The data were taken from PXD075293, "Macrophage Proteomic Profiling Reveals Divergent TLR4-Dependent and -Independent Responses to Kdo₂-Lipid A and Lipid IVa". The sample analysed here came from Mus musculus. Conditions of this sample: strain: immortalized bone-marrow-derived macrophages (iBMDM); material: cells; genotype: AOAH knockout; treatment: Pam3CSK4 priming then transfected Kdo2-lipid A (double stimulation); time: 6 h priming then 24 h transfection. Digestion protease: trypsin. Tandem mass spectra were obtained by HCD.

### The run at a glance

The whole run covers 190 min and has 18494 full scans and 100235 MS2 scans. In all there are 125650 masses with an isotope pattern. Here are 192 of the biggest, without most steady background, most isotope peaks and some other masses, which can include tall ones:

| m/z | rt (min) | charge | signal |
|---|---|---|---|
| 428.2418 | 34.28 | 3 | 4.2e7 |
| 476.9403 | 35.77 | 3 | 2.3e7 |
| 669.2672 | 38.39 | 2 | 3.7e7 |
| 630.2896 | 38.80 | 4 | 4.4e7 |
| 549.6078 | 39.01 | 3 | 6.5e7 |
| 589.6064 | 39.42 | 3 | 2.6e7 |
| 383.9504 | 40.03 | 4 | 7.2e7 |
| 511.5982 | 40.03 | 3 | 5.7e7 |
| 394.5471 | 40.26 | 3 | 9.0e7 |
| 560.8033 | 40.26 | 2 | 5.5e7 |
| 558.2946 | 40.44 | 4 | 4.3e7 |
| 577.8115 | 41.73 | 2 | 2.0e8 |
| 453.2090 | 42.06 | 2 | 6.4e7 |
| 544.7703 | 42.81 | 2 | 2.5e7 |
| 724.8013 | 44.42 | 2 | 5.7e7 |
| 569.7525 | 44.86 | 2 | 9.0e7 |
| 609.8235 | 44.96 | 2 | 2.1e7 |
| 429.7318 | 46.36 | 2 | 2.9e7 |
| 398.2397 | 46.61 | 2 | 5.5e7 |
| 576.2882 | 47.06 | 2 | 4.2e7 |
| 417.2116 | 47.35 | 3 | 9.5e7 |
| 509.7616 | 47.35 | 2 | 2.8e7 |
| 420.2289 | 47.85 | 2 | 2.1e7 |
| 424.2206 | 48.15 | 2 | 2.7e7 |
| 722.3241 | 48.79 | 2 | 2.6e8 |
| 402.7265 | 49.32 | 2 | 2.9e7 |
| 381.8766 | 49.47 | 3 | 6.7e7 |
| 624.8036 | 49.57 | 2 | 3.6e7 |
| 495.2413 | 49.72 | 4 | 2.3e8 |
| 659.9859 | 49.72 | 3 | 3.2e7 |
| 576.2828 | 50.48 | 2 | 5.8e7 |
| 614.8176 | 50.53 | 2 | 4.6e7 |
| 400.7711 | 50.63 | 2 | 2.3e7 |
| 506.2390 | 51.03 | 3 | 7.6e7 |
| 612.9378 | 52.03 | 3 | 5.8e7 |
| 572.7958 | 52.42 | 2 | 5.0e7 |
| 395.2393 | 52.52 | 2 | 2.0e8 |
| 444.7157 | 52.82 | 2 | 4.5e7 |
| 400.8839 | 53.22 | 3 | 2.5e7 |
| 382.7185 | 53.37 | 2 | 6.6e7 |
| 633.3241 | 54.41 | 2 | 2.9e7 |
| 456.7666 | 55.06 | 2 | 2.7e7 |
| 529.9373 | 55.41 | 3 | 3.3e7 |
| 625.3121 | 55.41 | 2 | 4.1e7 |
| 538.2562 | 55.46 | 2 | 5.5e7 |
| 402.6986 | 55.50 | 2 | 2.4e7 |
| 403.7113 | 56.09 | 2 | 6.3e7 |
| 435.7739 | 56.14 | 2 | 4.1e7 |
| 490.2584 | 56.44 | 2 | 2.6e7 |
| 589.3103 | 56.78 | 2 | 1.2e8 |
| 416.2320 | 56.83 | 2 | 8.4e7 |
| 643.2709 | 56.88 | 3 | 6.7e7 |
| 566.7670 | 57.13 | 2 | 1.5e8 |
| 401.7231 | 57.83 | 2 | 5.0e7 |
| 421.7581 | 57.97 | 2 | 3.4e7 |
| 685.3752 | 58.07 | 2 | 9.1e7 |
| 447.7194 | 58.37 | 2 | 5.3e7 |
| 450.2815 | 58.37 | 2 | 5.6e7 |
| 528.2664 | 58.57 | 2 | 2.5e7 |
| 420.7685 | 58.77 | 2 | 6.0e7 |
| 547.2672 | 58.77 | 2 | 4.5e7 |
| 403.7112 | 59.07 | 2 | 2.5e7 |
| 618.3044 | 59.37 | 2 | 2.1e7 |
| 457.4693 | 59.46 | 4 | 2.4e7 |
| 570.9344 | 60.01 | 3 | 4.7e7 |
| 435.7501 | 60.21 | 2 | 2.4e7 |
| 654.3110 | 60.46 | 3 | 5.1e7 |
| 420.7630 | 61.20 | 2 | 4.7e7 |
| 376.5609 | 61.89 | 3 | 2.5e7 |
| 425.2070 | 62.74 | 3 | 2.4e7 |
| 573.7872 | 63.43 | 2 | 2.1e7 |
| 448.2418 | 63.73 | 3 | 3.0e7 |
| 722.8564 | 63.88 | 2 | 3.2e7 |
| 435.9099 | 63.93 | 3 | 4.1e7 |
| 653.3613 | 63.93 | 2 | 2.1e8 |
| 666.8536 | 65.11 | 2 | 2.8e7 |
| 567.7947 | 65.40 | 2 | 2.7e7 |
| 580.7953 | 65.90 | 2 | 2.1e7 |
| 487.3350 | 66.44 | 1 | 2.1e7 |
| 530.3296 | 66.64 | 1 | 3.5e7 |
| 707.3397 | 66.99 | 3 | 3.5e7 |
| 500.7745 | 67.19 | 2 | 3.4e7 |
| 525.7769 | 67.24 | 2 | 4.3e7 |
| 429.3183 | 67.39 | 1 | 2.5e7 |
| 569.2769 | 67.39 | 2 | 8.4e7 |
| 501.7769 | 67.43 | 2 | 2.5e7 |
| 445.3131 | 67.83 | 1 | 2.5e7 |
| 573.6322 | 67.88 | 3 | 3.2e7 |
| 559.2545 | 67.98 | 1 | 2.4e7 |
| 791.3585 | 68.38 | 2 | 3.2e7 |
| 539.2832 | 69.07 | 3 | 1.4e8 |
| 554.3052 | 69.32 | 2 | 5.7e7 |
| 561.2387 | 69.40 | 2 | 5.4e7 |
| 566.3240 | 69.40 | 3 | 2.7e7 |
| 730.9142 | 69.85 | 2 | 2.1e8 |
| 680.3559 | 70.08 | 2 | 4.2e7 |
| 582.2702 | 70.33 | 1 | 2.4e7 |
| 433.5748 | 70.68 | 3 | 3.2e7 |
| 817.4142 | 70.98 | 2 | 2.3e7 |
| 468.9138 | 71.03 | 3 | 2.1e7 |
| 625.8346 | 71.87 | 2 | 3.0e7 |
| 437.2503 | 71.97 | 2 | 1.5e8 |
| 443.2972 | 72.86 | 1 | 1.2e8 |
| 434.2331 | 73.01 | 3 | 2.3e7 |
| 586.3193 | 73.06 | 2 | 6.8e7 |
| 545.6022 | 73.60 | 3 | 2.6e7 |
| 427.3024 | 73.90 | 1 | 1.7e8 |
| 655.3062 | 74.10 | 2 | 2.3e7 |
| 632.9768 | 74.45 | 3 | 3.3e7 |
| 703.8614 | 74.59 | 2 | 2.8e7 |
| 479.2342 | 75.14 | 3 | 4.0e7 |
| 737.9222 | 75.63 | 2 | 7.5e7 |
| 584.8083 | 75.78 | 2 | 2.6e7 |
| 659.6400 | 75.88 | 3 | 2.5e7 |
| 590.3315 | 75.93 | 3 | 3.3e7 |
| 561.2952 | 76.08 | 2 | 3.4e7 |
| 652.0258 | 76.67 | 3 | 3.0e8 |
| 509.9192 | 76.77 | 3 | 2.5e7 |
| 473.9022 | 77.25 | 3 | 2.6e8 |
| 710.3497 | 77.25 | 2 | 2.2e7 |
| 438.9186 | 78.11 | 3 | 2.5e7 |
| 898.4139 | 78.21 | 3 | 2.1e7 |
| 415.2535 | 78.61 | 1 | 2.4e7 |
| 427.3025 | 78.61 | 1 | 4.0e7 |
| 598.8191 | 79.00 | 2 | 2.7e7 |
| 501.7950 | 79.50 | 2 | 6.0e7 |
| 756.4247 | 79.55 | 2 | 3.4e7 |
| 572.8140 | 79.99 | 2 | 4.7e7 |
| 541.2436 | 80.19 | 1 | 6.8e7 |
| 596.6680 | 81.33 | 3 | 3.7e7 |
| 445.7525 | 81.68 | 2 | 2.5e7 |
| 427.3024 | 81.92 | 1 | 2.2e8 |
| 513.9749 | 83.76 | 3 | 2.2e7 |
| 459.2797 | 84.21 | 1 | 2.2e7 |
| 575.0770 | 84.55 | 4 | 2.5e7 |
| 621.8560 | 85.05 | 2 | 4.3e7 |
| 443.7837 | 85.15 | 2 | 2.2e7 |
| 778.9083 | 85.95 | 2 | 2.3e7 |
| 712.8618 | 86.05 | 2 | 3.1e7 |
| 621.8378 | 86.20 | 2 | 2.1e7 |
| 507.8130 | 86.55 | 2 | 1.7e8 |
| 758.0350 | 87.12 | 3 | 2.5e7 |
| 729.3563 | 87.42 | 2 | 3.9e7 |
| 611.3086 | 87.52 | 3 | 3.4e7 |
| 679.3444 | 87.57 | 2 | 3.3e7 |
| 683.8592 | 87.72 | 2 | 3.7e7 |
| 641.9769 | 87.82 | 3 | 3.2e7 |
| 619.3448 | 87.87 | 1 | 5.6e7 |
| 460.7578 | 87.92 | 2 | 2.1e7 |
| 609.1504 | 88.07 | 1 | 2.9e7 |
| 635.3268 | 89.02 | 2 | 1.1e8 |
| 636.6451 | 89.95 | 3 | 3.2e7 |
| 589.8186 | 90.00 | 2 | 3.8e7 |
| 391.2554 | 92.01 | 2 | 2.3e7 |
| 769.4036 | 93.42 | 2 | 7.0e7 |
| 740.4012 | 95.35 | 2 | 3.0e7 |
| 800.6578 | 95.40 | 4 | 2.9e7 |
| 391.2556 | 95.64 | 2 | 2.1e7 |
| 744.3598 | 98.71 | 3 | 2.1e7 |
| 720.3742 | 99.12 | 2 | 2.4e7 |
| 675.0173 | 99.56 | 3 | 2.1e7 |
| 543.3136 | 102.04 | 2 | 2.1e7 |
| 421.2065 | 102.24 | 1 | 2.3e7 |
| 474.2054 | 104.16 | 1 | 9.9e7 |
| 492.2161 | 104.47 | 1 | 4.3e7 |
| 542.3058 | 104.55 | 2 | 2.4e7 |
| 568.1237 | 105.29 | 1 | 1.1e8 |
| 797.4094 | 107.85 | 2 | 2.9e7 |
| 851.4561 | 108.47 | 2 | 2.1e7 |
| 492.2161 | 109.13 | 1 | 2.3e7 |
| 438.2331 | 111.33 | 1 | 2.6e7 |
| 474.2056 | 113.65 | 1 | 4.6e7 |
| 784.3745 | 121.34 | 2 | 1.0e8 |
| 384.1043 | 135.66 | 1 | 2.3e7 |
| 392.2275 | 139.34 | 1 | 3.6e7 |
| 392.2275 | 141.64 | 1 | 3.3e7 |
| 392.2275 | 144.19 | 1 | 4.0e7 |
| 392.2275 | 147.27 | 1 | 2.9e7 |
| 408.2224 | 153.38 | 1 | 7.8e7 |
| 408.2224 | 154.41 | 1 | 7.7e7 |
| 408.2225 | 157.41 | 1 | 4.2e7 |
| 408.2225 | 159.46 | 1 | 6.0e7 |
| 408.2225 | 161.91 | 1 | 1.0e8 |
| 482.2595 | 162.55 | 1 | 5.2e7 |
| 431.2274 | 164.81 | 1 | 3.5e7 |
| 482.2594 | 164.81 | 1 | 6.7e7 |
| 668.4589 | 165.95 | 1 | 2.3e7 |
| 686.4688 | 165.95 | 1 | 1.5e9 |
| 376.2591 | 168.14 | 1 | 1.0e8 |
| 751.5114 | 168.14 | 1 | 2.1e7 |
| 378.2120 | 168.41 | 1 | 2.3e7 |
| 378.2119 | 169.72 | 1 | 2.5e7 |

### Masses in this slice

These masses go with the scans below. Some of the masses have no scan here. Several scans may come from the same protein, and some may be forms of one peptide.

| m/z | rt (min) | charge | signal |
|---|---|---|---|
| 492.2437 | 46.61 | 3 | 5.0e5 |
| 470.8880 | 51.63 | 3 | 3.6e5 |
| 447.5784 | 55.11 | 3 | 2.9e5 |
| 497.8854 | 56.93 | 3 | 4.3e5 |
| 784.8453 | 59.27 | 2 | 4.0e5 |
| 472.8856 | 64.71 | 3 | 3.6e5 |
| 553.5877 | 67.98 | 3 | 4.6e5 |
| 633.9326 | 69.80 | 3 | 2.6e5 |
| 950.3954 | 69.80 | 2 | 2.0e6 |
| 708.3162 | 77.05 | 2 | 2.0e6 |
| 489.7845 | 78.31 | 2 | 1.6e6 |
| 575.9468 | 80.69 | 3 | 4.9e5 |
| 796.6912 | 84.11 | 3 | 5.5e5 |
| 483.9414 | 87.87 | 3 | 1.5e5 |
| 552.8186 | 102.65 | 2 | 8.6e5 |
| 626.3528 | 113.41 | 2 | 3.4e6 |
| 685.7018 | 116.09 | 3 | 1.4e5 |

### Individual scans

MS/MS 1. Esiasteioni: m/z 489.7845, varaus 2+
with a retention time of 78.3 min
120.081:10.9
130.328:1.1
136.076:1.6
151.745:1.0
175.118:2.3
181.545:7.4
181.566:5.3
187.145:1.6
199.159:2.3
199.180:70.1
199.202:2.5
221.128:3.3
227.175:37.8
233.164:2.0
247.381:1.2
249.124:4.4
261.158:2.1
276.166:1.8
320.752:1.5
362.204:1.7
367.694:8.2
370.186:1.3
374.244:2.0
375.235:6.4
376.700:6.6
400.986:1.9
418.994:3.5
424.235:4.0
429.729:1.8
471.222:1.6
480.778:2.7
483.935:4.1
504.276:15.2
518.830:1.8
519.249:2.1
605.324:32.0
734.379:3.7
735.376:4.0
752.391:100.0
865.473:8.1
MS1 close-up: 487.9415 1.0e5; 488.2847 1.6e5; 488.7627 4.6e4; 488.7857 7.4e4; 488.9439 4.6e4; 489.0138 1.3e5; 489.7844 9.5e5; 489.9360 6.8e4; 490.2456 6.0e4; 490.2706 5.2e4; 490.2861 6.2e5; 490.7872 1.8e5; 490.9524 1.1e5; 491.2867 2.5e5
Annotation: 120.081 -> imm(F), 175.118 -> y1, 199.180 -> a2, 221.128 -> FT-CO internal, 227.175 -> b2, 233.164 -> LF-CO internal, 249.124 -> FT internal, 261.158 -> LF internal, 276.166 -> y2, 362.204 -> LFT internal, 367.694 -> y6-H2O^2, 374.244 -> b3, 375.235 -> y3, 376.700 -> y6^2, 424.235 -> y7-H2O^2, 480.778 -> precursor-H2O^2, 504.276 -> y4, 605.324 -> y5, 734.379 -> y6-H2O, 752.391 -> y6, 865.473 -> y7
Putative IDs:
1) LLFTEVTR (almost certain)
Source protein: Rab GDP dissociation inhibitor beta (Gdi2, Q61598)

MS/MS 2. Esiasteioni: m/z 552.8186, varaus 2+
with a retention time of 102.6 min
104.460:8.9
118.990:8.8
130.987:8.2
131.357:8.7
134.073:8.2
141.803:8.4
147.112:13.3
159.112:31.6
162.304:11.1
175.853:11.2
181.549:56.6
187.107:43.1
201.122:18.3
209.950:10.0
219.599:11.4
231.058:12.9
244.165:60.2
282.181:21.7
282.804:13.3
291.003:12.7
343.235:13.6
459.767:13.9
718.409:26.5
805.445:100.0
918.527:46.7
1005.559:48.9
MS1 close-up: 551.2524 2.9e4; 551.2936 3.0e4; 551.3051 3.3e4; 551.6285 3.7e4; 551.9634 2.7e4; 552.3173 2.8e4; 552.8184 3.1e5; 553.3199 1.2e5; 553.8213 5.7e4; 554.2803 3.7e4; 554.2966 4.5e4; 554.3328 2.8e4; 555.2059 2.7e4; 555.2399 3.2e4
Annotation: 147.112 -> y1, 159.112 -> a2, 187.107 -> b2, 201.122 -> SI internal, 244.165 -> y2, 282.181 -> b3-H2O, 343.235 -> y3, 459.767 -> y8^2, 718.409 -> y6, 805.445 -> y7, 918.527 -> y8, 1005.559 -> y9
Putative IDs:
1) VSISDLFVPK (almost certain)
Source protein: Rab GDP dissociation inhibitor beta (Gdi2, Q61598)

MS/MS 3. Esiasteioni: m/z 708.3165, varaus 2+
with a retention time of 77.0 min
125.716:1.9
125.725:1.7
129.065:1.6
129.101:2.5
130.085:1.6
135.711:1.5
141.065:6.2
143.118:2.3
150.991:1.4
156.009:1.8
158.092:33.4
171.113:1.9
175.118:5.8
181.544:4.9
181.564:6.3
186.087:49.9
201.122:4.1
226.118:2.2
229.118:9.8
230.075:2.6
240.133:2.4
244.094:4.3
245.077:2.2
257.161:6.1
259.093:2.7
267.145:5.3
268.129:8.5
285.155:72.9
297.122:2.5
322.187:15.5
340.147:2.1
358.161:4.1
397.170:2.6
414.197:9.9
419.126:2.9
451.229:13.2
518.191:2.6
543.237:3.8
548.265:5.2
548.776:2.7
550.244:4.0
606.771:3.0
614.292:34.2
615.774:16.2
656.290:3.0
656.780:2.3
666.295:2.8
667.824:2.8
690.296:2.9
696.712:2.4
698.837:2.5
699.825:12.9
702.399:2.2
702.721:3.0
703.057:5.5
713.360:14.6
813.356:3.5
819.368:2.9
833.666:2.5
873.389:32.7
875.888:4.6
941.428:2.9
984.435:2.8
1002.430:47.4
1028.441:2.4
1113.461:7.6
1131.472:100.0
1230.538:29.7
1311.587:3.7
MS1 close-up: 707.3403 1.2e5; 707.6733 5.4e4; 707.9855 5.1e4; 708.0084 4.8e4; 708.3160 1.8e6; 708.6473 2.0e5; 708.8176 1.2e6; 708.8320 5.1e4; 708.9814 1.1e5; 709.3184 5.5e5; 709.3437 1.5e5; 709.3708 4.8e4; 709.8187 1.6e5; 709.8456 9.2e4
Annotation: 143.118 -> AV-CO internal, 158.092 -> a2, 171.113 -> AV internal, 175.118 -> y1, 186.087 -> b2, 201.122 -> VE-CO internal, 229.118 -> VE internal, 257.161 -> a3, 259.093 -> EE internal, 267.145 -> b3-H2O, 268.129 -> b3-NH3, 285.155 -> b3, 322.187 -> y2, 340.147 -> VEE-H2O internal, 358.161 -> VEE internal, 397.170 -> b4-NH3, 414.197 -> b4, 451.229 -> y3, 518.191 -> VEEC[+57.0215] internal, 543.237 -> b5, 606.771 -> y9-H2O^2, 614.292 -> y4, 615.774 -> y9^2, 713.360 -> y5, 873.389 -> y6, 1002.430 -> y7, 1113.461 -> y8-H2O, 1131.472 -> y8, 1230.538 -> y9
Putative IDs:
1) NAVEEC[+57.0215]VYEFR (almost certain)
Source protein: Heat shock protein 105 kDa (Hsph1, Q61699)

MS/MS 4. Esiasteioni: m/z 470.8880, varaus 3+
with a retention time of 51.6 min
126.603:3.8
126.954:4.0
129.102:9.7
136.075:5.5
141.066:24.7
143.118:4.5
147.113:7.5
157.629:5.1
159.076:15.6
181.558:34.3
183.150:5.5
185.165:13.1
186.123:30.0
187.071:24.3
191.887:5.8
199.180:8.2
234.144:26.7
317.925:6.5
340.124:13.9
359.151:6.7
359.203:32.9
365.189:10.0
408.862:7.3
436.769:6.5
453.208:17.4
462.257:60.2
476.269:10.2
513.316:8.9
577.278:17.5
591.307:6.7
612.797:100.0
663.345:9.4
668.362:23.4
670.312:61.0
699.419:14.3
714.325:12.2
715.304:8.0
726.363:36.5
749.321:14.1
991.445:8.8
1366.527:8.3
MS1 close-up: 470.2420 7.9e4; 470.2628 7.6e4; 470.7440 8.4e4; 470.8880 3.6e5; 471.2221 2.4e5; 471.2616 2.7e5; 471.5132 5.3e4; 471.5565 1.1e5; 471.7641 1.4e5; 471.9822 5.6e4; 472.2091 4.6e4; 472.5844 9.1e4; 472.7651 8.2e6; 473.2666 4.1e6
Annotation: 129.102 -> y1-H2O, 147.113 -> y1, 159.076 -> a2, 187.071 -> b2, 234.144 -> y2, 476.269 -> y4, 577.278 -> y10^2, 612.797 -> y11^2, 670.312 -> y12^2
Putative IDs:
1) ADAGRDFSDIESK (almost certain)
Source protein: Lipoprotein lipase (Lpl, P11152)

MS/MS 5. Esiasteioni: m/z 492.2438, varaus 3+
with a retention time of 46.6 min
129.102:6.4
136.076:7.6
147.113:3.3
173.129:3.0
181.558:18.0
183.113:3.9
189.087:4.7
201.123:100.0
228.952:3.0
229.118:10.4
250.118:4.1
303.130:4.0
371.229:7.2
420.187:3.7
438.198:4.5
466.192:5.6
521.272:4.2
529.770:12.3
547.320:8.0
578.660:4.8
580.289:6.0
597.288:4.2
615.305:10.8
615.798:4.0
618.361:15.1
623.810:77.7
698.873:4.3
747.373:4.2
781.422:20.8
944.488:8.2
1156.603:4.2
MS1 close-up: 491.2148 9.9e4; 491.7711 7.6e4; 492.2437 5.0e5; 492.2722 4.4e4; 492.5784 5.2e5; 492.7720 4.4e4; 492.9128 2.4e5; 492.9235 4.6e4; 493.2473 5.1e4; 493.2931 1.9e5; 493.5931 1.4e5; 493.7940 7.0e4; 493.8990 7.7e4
Annotation: 129.102 -> y1-H2O, 136.076 -> imm(Y), 147.113 -> y1, 189.087 -> ST internal, 201.123 -> a2, 229.118 -> b2, 303.130 -> STN internal, 466.192 -> STNY internal, 529.770 -> y8^2, 547.320 -> y4, 580.289 -> y9^2, 615.305 -> y10-NH3^2, 618.361 -> y5, 623.810 -> y10^2, 781.422 -> y6, 944.488 -> y7
Putative IDs:
1) DISTNYYASQK[+57.0215]K (more likely than not)
Source protein: Endoplasmin (Hsp90b1, P08113), if the peptide is right

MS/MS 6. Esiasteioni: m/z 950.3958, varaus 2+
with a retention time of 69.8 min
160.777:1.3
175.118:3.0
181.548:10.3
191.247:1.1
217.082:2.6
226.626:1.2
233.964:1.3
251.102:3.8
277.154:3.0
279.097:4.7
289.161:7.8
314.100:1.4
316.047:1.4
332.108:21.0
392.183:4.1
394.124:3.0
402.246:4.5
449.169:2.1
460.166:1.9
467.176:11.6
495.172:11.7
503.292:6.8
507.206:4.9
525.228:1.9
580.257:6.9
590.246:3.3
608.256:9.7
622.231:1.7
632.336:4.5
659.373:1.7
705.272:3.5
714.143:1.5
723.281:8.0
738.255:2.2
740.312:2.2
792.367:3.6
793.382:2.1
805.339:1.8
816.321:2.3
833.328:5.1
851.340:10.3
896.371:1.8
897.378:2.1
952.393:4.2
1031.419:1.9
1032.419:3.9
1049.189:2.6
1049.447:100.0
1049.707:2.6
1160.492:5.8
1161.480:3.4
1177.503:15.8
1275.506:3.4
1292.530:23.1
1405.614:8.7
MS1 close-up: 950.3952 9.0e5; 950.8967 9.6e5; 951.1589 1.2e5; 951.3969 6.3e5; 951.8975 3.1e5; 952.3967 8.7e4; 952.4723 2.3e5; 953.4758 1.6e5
Annotation: 175.118 -> y1, 217.082 -> b2, 251.102 -> DY-CO internal, 277.154 -> YL internal, 279.097 -> DY internal, 289.161 -> y2, 314.100 -> b3-H2O, 332.108 -> b3, 392.183 -> DYL internal, 394.124 -> DDY internal, 402.246 -> y3, 467.176 -> a4, 495.172 -> b4, 503.292 -> y4, 507.206 -> DDYL internal, 525.228 -> y8^2, 580.257 -> y9-H2O^2, 590.246 -> b5-H2O, 608.256 -> b5, 632.336 -> y5, 705.272 -> b6-H2O, 723.281 -> b6, 792.367 -> y6, 833.328 -> b7-H2O, 851.340 -> b7, 952.393 -> y7, 1032.419 -> y8-NH3, 1049.447 -> y8, 1160.492 -> y9-NH3, 1177.503 -> y9, 1275.506 -> y10-NH3, 1292.530 -> y10, 1405.614 -> y11
Putative IDs:
1) TDDYLDQPC[+57.0215]C[+57.0215]ETINR (almost certain)
Source protein: Rab GDP dissociation inhibitor beta (Gdi2, Q61598)

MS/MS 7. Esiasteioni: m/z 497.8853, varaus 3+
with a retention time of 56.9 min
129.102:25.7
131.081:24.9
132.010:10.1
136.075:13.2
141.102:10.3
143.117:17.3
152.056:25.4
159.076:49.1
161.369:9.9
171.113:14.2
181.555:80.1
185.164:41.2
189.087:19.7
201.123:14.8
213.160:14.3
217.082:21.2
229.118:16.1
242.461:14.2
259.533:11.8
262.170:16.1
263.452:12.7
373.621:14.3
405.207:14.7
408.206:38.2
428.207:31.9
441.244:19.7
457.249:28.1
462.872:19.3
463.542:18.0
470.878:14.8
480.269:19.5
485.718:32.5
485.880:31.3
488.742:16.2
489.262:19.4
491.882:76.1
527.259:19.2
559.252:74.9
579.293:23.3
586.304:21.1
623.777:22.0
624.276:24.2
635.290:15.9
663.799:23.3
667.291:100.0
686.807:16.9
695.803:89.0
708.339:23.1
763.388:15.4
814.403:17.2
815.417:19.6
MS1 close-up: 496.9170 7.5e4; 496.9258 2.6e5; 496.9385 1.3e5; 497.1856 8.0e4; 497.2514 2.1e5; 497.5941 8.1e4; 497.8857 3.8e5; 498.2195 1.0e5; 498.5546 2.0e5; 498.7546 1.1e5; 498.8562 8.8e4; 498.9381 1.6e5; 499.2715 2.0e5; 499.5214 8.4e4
Annotation: 131.081 -> a2, 159.076 -> b2, 189.087 -> SE-CO internal, 217.082 -> SE internal, 428.207 -> y6^2, 485.718 -> y7^2, 491.882 -> precursor-H2O^3, 559.252 -> y8^2, 579.293 -> y4, 623.777 -> y9^2, 624.276 -> y9^2 iso1, 635.290 -> y10-CH4SO^2, 663.799 -> y11-CH4SO^2, 667.291 -> y10^2, 686.807 -> y11-H2O^2, 695.803 -> y11^2, 708.339 -> y5
Putative IDs:
1) TGSEFDFEEM[+15.9949]KR (almost certain)
Source protein: Rab GDP dissociation inhibitor beta (Gdi2, Q61598)

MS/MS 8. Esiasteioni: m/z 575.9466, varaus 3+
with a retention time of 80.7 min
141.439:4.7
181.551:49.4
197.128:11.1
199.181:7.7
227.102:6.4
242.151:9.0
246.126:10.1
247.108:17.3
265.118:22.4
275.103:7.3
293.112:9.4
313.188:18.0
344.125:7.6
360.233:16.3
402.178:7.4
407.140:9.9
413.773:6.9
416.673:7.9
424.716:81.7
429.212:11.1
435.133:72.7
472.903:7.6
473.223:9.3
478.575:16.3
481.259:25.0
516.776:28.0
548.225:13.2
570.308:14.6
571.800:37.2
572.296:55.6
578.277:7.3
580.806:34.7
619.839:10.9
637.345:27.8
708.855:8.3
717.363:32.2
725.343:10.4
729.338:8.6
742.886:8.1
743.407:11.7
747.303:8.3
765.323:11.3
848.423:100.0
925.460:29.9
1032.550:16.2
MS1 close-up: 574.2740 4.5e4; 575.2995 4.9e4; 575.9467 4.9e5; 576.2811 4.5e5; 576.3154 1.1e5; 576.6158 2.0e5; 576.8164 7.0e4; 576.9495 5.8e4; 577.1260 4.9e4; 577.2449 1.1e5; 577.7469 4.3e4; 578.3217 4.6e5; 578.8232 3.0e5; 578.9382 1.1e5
Annotation: 227.102 -> PE internal, 242.151 -> IQ internal, 265.118 -> a2, 275.103 -> b2-H2O, 293.112 -> b2, 313.188 -> IQA internal, 360.233 -> y3, 402.178 -> C[+57.0215]IQ internal, 424.716 -> y7^2, 435.133 -> b3-H2O, 478.575 -> y12^3, 481.259 -> y8^2, 516.776 -> y9^2, 571.800 -> y10-H2O^2, 572.296 -> y10-NH3^2, 580.806 -> y10^2, 637.345 -> y11^2, 708.855 -> y12-NH3^2, 717.363 -> y12^2, 747.303 -> b6-H2O, 765.323 -> b6, 848.423 -> y7, 1032.550 -> y9
Putative IDs:
1) EYC[+57.0215]IQALPEFDGKR (almost certain)
Source protein: Endoplasmin (Hsp90b1, P08113)

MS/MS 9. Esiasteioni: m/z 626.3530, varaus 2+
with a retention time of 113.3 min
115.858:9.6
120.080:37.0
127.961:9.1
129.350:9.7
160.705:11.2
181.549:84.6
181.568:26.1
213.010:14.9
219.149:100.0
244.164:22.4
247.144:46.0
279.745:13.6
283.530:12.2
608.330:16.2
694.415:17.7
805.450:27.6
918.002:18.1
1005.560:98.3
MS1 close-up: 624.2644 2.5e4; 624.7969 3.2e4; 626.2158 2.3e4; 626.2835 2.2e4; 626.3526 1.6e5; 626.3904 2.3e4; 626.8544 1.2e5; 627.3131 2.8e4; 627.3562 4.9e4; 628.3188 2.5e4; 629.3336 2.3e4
Relative to scan 2, this peptide measures about 147.07 Da heavier. Recurring here: scan 2's y2, y7 and y9.
Annotation: 120.080 -> imm(F), 219.149 -> a2, 244.164 -> y2, 247.144 -> b2, 805.450 -> y7, 1005.560 -> y9
Putative IDs:
1) FVSISDLFVPK (highly likely)
Source protein: Rab GDP dissociation inhibitor beta (Gdi2, Q61598)

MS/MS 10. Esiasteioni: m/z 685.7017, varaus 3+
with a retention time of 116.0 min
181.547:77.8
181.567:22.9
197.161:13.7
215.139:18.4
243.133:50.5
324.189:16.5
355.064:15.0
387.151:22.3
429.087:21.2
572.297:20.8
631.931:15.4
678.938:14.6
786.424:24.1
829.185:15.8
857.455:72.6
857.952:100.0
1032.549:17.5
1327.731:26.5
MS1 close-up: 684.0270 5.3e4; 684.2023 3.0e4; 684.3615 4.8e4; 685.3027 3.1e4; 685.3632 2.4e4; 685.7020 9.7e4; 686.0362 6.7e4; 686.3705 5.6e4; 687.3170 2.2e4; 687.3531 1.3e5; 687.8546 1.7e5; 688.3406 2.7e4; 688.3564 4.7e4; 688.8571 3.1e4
Annotation: 215.139 -> a2, 243.133 -> b2, 324.189 -> b3-H2O, 387.151 -> PSSD internal, 786.424 -> y8, 857.455 -> y17^2, 857.952 -> y17^2 iso1, 1032.549 -> y10, 1327.731 -> y13
Putative IDs:
1) ELVPSSDPVVFVVGAFAHGK (highly likely)
Source protein: Ribosomal RNA small subunit methyltransferase NEP1 (Emg1, O35130)

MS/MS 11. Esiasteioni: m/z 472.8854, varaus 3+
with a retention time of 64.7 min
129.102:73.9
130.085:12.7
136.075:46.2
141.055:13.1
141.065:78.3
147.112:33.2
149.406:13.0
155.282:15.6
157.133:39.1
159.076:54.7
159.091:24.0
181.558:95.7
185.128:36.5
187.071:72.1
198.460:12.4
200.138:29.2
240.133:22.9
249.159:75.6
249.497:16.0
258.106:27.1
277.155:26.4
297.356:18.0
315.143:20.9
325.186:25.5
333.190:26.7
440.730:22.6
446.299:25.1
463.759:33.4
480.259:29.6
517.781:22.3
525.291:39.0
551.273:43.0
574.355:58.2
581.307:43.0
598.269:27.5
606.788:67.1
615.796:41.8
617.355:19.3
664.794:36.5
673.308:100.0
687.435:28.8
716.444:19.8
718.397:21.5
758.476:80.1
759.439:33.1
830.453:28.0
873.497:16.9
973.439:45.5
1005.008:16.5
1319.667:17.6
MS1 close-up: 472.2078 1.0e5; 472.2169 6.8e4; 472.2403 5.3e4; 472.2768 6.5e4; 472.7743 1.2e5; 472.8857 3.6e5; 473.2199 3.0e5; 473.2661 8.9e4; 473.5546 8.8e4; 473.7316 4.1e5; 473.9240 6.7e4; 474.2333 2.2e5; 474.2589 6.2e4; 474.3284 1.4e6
Annotation: 129.102 -> y1-H2O, 130.085 -> y1-NH3, 136.075 -> imm(Y), 147.112 -> y1, 159.076 -> a2, 159.091 -> imm(W), 187.071 -> b2, 333.190 -> y2, 480.259 -> y3, 551.273 -> y8^2, 581.307 -> y4, 606.788 -> y9-H2O^2, 615.796 -> y9^2, 664.794 -> y10-NH3^2, 673.308 -> y10^2, 973.439 -> y7
Putative IDs:
1) ADEKYNDTFWK (almost certain)
Source protein: Endoplasmin (Hsp90b1, P08113)

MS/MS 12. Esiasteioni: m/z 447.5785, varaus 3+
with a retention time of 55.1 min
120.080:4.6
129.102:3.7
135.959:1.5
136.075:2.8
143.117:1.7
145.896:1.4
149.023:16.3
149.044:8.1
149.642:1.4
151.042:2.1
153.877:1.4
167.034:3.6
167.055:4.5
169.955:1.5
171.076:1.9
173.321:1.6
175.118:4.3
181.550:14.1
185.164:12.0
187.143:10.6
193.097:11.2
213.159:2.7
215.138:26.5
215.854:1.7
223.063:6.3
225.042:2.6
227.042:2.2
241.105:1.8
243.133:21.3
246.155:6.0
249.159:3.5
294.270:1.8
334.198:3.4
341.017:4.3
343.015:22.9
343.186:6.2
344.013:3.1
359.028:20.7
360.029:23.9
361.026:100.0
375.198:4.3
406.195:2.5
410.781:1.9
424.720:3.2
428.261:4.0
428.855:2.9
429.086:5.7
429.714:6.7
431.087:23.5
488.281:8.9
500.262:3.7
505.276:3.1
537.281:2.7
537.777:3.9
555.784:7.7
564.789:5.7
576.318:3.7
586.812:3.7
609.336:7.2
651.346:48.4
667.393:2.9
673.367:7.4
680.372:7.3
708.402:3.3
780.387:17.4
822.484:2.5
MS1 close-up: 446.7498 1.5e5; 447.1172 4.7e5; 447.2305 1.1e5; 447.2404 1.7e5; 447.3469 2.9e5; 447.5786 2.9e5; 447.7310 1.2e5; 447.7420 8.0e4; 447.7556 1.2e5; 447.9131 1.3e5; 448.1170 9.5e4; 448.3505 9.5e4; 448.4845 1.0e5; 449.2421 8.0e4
Annotation: 120.080 -> imm(F), 129.102 -> y1-H2O, 136.075 -> imm(Y), 185.164 -> a2, 213.159 -> b2, 428.261 -> y4-H2O, 500.262 -> y9^2, 555.784 -> y10-H2O^2, 564.789 -> y10^2, 609.336 -> y5, 708.402 -> y6
Putative IDs:
1) VIEGSFVYK[+57.0215]GGK (less likely)
Source protein: Rab GDP dissociation inhibitor beta (Gdi2, Q61598), if the peptide is right

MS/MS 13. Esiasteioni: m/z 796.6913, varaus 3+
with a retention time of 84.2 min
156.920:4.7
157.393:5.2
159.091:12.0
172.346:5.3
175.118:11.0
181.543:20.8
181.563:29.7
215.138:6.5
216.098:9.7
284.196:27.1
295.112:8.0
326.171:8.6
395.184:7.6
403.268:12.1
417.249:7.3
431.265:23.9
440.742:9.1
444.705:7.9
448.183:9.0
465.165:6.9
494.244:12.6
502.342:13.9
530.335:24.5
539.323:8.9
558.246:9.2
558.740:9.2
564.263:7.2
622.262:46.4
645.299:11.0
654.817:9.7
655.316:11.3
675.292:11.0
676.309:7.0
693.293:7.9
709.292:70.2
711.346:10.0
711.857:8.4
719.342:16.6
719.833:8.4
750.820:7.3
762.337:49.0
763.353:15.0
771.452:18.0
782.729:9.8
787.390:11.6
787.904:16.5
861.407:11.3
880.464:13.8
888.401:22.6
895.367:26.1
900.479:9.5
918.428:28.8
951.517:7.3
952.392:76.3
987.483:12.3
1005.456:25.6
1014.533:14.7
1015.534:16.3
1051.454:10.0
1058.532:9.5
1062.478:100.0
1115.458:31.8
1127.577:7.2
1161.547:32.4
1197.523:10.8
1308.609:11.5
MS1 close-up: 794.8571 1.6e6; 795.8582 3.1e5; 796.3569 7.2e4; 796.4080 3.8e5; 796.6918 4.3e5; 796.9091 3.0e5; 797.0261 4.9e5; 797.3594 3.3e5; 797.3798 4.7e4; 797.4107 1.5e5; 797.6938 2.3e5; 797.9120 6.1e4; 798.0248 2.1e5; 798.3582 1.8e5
Annotation: 159.091 -> imm(W), 175.118 -> y1, 215.138 -> b2, 284.196 -> ALV internal, 326.171 -> b3-H2O, 448.183 -> y7^2, 622.262 -> y5, 709.292 -> y6, 750.820 -> y13^2, 888.401 -> b8, 895.367 -> y7, 952.392 -> y8, 987.483 -> b9, 1051.454 -> y9-CH4SO, 1058.532 -> b10, 1115.458 -> y9
Putative IDs:
1) LTESP[+15.9949]C[+57.0215]ALVASQYGWSGNM[+15.9949]ER (more likely than not)
Source protein: Endoplasmin (Hsp90b1, P08113), if the peptide is right

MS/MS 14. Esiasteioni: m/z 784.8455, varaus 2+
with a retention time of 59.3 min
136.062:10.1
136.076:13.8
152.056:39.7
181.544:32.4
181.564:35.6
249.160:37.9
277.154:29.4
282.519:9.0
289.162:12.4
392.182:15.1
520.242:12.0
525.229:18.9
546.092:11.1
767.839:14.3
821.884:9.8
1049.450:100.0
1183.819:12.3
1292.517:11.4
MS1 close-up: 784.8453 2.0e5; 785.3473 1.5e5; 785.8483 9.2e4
Compared with scan 6, the neutral mass is about 331.10 Da lighter. Recurring here: that scan's y2, y8 and y8^2. Shifted by that mass: scan 6's b5 to 277.154 (b2 here), b6 to 392.182 (b3 here), b7 to 520.242 (b4 here).
Annotation: 136.076 -> imm(Y), 249.160 -> a2, 277.154 -> b2, 289.162 -> y2, 392.182 -> b3, 520.242 -> b4, 525.229 -> y8^2, 1049.450 -> y8
Putative IDs:
1) YLDQPC[+57.0215]C[+57.0215]ETINR (highly likely)
Source protein: Rab GDP dissociation inhibitor beta (Gdi2, Q61598)

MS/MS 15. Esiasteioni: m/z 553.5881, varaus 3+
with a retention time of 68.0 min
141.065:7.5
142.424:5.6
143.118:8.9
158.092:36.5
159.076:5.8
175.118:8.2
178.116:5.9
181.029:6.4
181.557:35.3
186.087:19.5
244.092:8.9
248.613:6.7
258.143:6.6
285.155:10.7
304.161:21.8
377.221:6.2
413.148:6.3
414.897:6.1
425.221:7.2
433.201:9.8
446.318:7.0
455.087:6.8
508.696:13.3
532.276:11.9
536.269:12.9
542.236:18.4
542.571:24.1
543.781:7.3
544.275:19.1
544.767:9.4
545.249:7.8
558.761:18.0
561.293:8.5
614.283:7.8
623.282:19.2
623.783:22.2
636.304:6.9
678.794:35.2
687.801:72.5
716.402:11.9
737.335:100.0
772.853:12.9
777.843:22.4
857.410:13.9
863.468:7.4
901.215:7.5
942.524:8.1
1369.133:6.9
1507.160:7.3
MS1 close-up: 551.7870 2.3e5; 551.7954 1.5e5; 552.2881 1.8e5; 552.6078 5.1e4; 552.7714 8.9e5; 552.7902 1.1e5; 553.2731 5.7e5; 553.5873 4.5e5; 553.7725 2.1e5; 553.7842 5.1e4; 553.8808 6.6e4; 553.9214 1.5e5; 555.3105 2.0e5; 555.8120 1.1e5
Against scan 3, this peptide measures about 243.12 Da heavier. Recurring here: scan 3's b2 and b3. Moved by the same mass, divided by the ion's charge: that scan's y4 to 857.410 (y6 here), y9^2 to 737.335 (y11^2 here).
Annotation: 158.092 -> a2, 186.087 -> b2, 285.155 -> b3, 558.761 -> y8^2, 623.282 -> y9^2, 623.783 -> y9^2 iso1, 678.794 -> y10-H2O^2, 687.801 -> y10^2, 737.335 -> y11^2, 772.853 -> y12^2, 857.410 -> y6
Putative IDs:
1) NAVEEC[+57.0215]VYEFRDK (almost certain)
Source protein: Heat shock protein 105 kDa (Hsph1, Q61699)

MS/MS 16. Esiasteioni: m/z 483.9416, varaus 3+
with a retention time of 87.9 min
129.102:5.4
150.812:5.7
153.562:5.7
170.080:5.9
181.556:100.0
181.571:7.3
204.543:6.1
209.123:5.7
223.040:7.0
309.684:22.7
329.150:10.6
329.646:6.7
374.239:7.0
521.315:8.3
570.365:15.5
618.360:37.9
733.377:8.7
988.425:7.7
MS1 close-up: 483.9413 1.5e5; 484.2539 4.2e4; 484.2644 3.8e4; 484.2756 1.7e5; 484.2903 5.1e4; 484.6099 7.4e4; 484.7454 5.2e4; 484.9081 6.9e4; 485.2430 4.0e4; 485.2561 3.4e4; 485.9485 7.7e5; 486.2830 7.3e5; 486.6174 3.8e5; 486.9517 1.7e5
Annotation: 129.102 -> y1-H2O, 309.684 -> y6^2, 374.239 -> y4, 521.315 -> y5, 570.365 -> b6, 618.360 -> y6, 733.377 -> y7
Putative IDs:
1) KVLGTAFDPFLGGK (highly likely)
Source protein: Heat shock protein 105 kDa (Hsph1, Q61699)

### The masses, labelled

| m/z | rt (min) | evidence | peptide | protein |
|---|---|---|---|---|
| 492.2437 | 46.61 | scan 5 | DISTNYYASQK[+57.0215]K (uncertain) | Hsp90b1, if the peptide is right |
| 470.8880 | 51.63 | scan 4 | ADAGRDFSDIESK | Lpl |
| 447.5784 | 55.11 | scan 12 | VIEGSFVYK[+57.0215]GGK (only a guess) | Gdi2, if the peptide is right |
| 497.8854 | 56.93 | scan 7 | TGSEFDFEEM[+15.9949]KR | Gdi2 |
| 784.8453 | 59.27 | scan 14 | YLDQPC[+57.0215]C[+57.0215]ETINR | Gdi2 |
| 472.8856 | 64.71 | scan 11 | ADEKYNDTFWK | Hsp90b1 |
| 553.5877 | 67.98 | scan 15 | NAVEEC[+57.0215]VYEFRDK | Hsph1 |
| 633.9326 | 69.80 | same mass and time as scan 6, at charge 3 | TDDYLDQPC[+57.0215]C[+57.0215]ETINR | Gdi2 |
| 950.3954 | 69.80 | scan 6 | TDDYLDQPC[+57.0215]C[+57.0215]ETINR | Gdi2 |
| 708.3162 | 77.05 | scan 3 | NAVEEC[+57.0215]VYEFR | Hsph1 |
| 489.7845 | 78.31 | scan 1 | LLFTEVTR | Gdi2 |
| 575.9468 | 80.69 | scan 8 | EYC[+57.0215]IQALPEFDGKR | Hsp90b1 |
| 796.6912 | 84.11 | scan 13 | LTESP[+15.9949]C[+57.0215]ALVASQYGWSGNM[+15.9949]ER (uncertain) | Hsp90b1, if the peptide is right |
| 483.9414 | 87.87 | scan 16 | KVLGTAFDPFLGGK | Hsph1 |
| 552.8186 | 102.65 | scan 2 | VSISDLFVPK | Gdi2 |
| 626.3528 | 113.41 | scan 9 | FVSISDLFVPK | Gdi2 |
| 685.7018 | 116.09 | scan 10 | ELVPSSDPVVFVVGAFAHGK | Emg1 |

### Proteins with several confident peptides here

- Scans 1, 2, 6, 7, 9 and 14: 6 peptides of Rab GDP dissociation inhibitor beta (Gdi2, Q61598). These scans cover residues 91-98, 194-208, 380-390 and 425-436 of its 445 residues. Scan 12 may belong here too.
- Scans 3, 15 and 16: 3 peptides of Heat shock protein 105 kDa (Hsph1, Q61699). These scans cover residues 221-234 and 637-649 of its 858 residues.
- Scans 8 and 11: 2 peptides of Endoplasmin (Hsp90b1, P08113). These scans cover residues 476-486 and 574-587 of its 802 residues. Scans 5 and 13 may belong here too.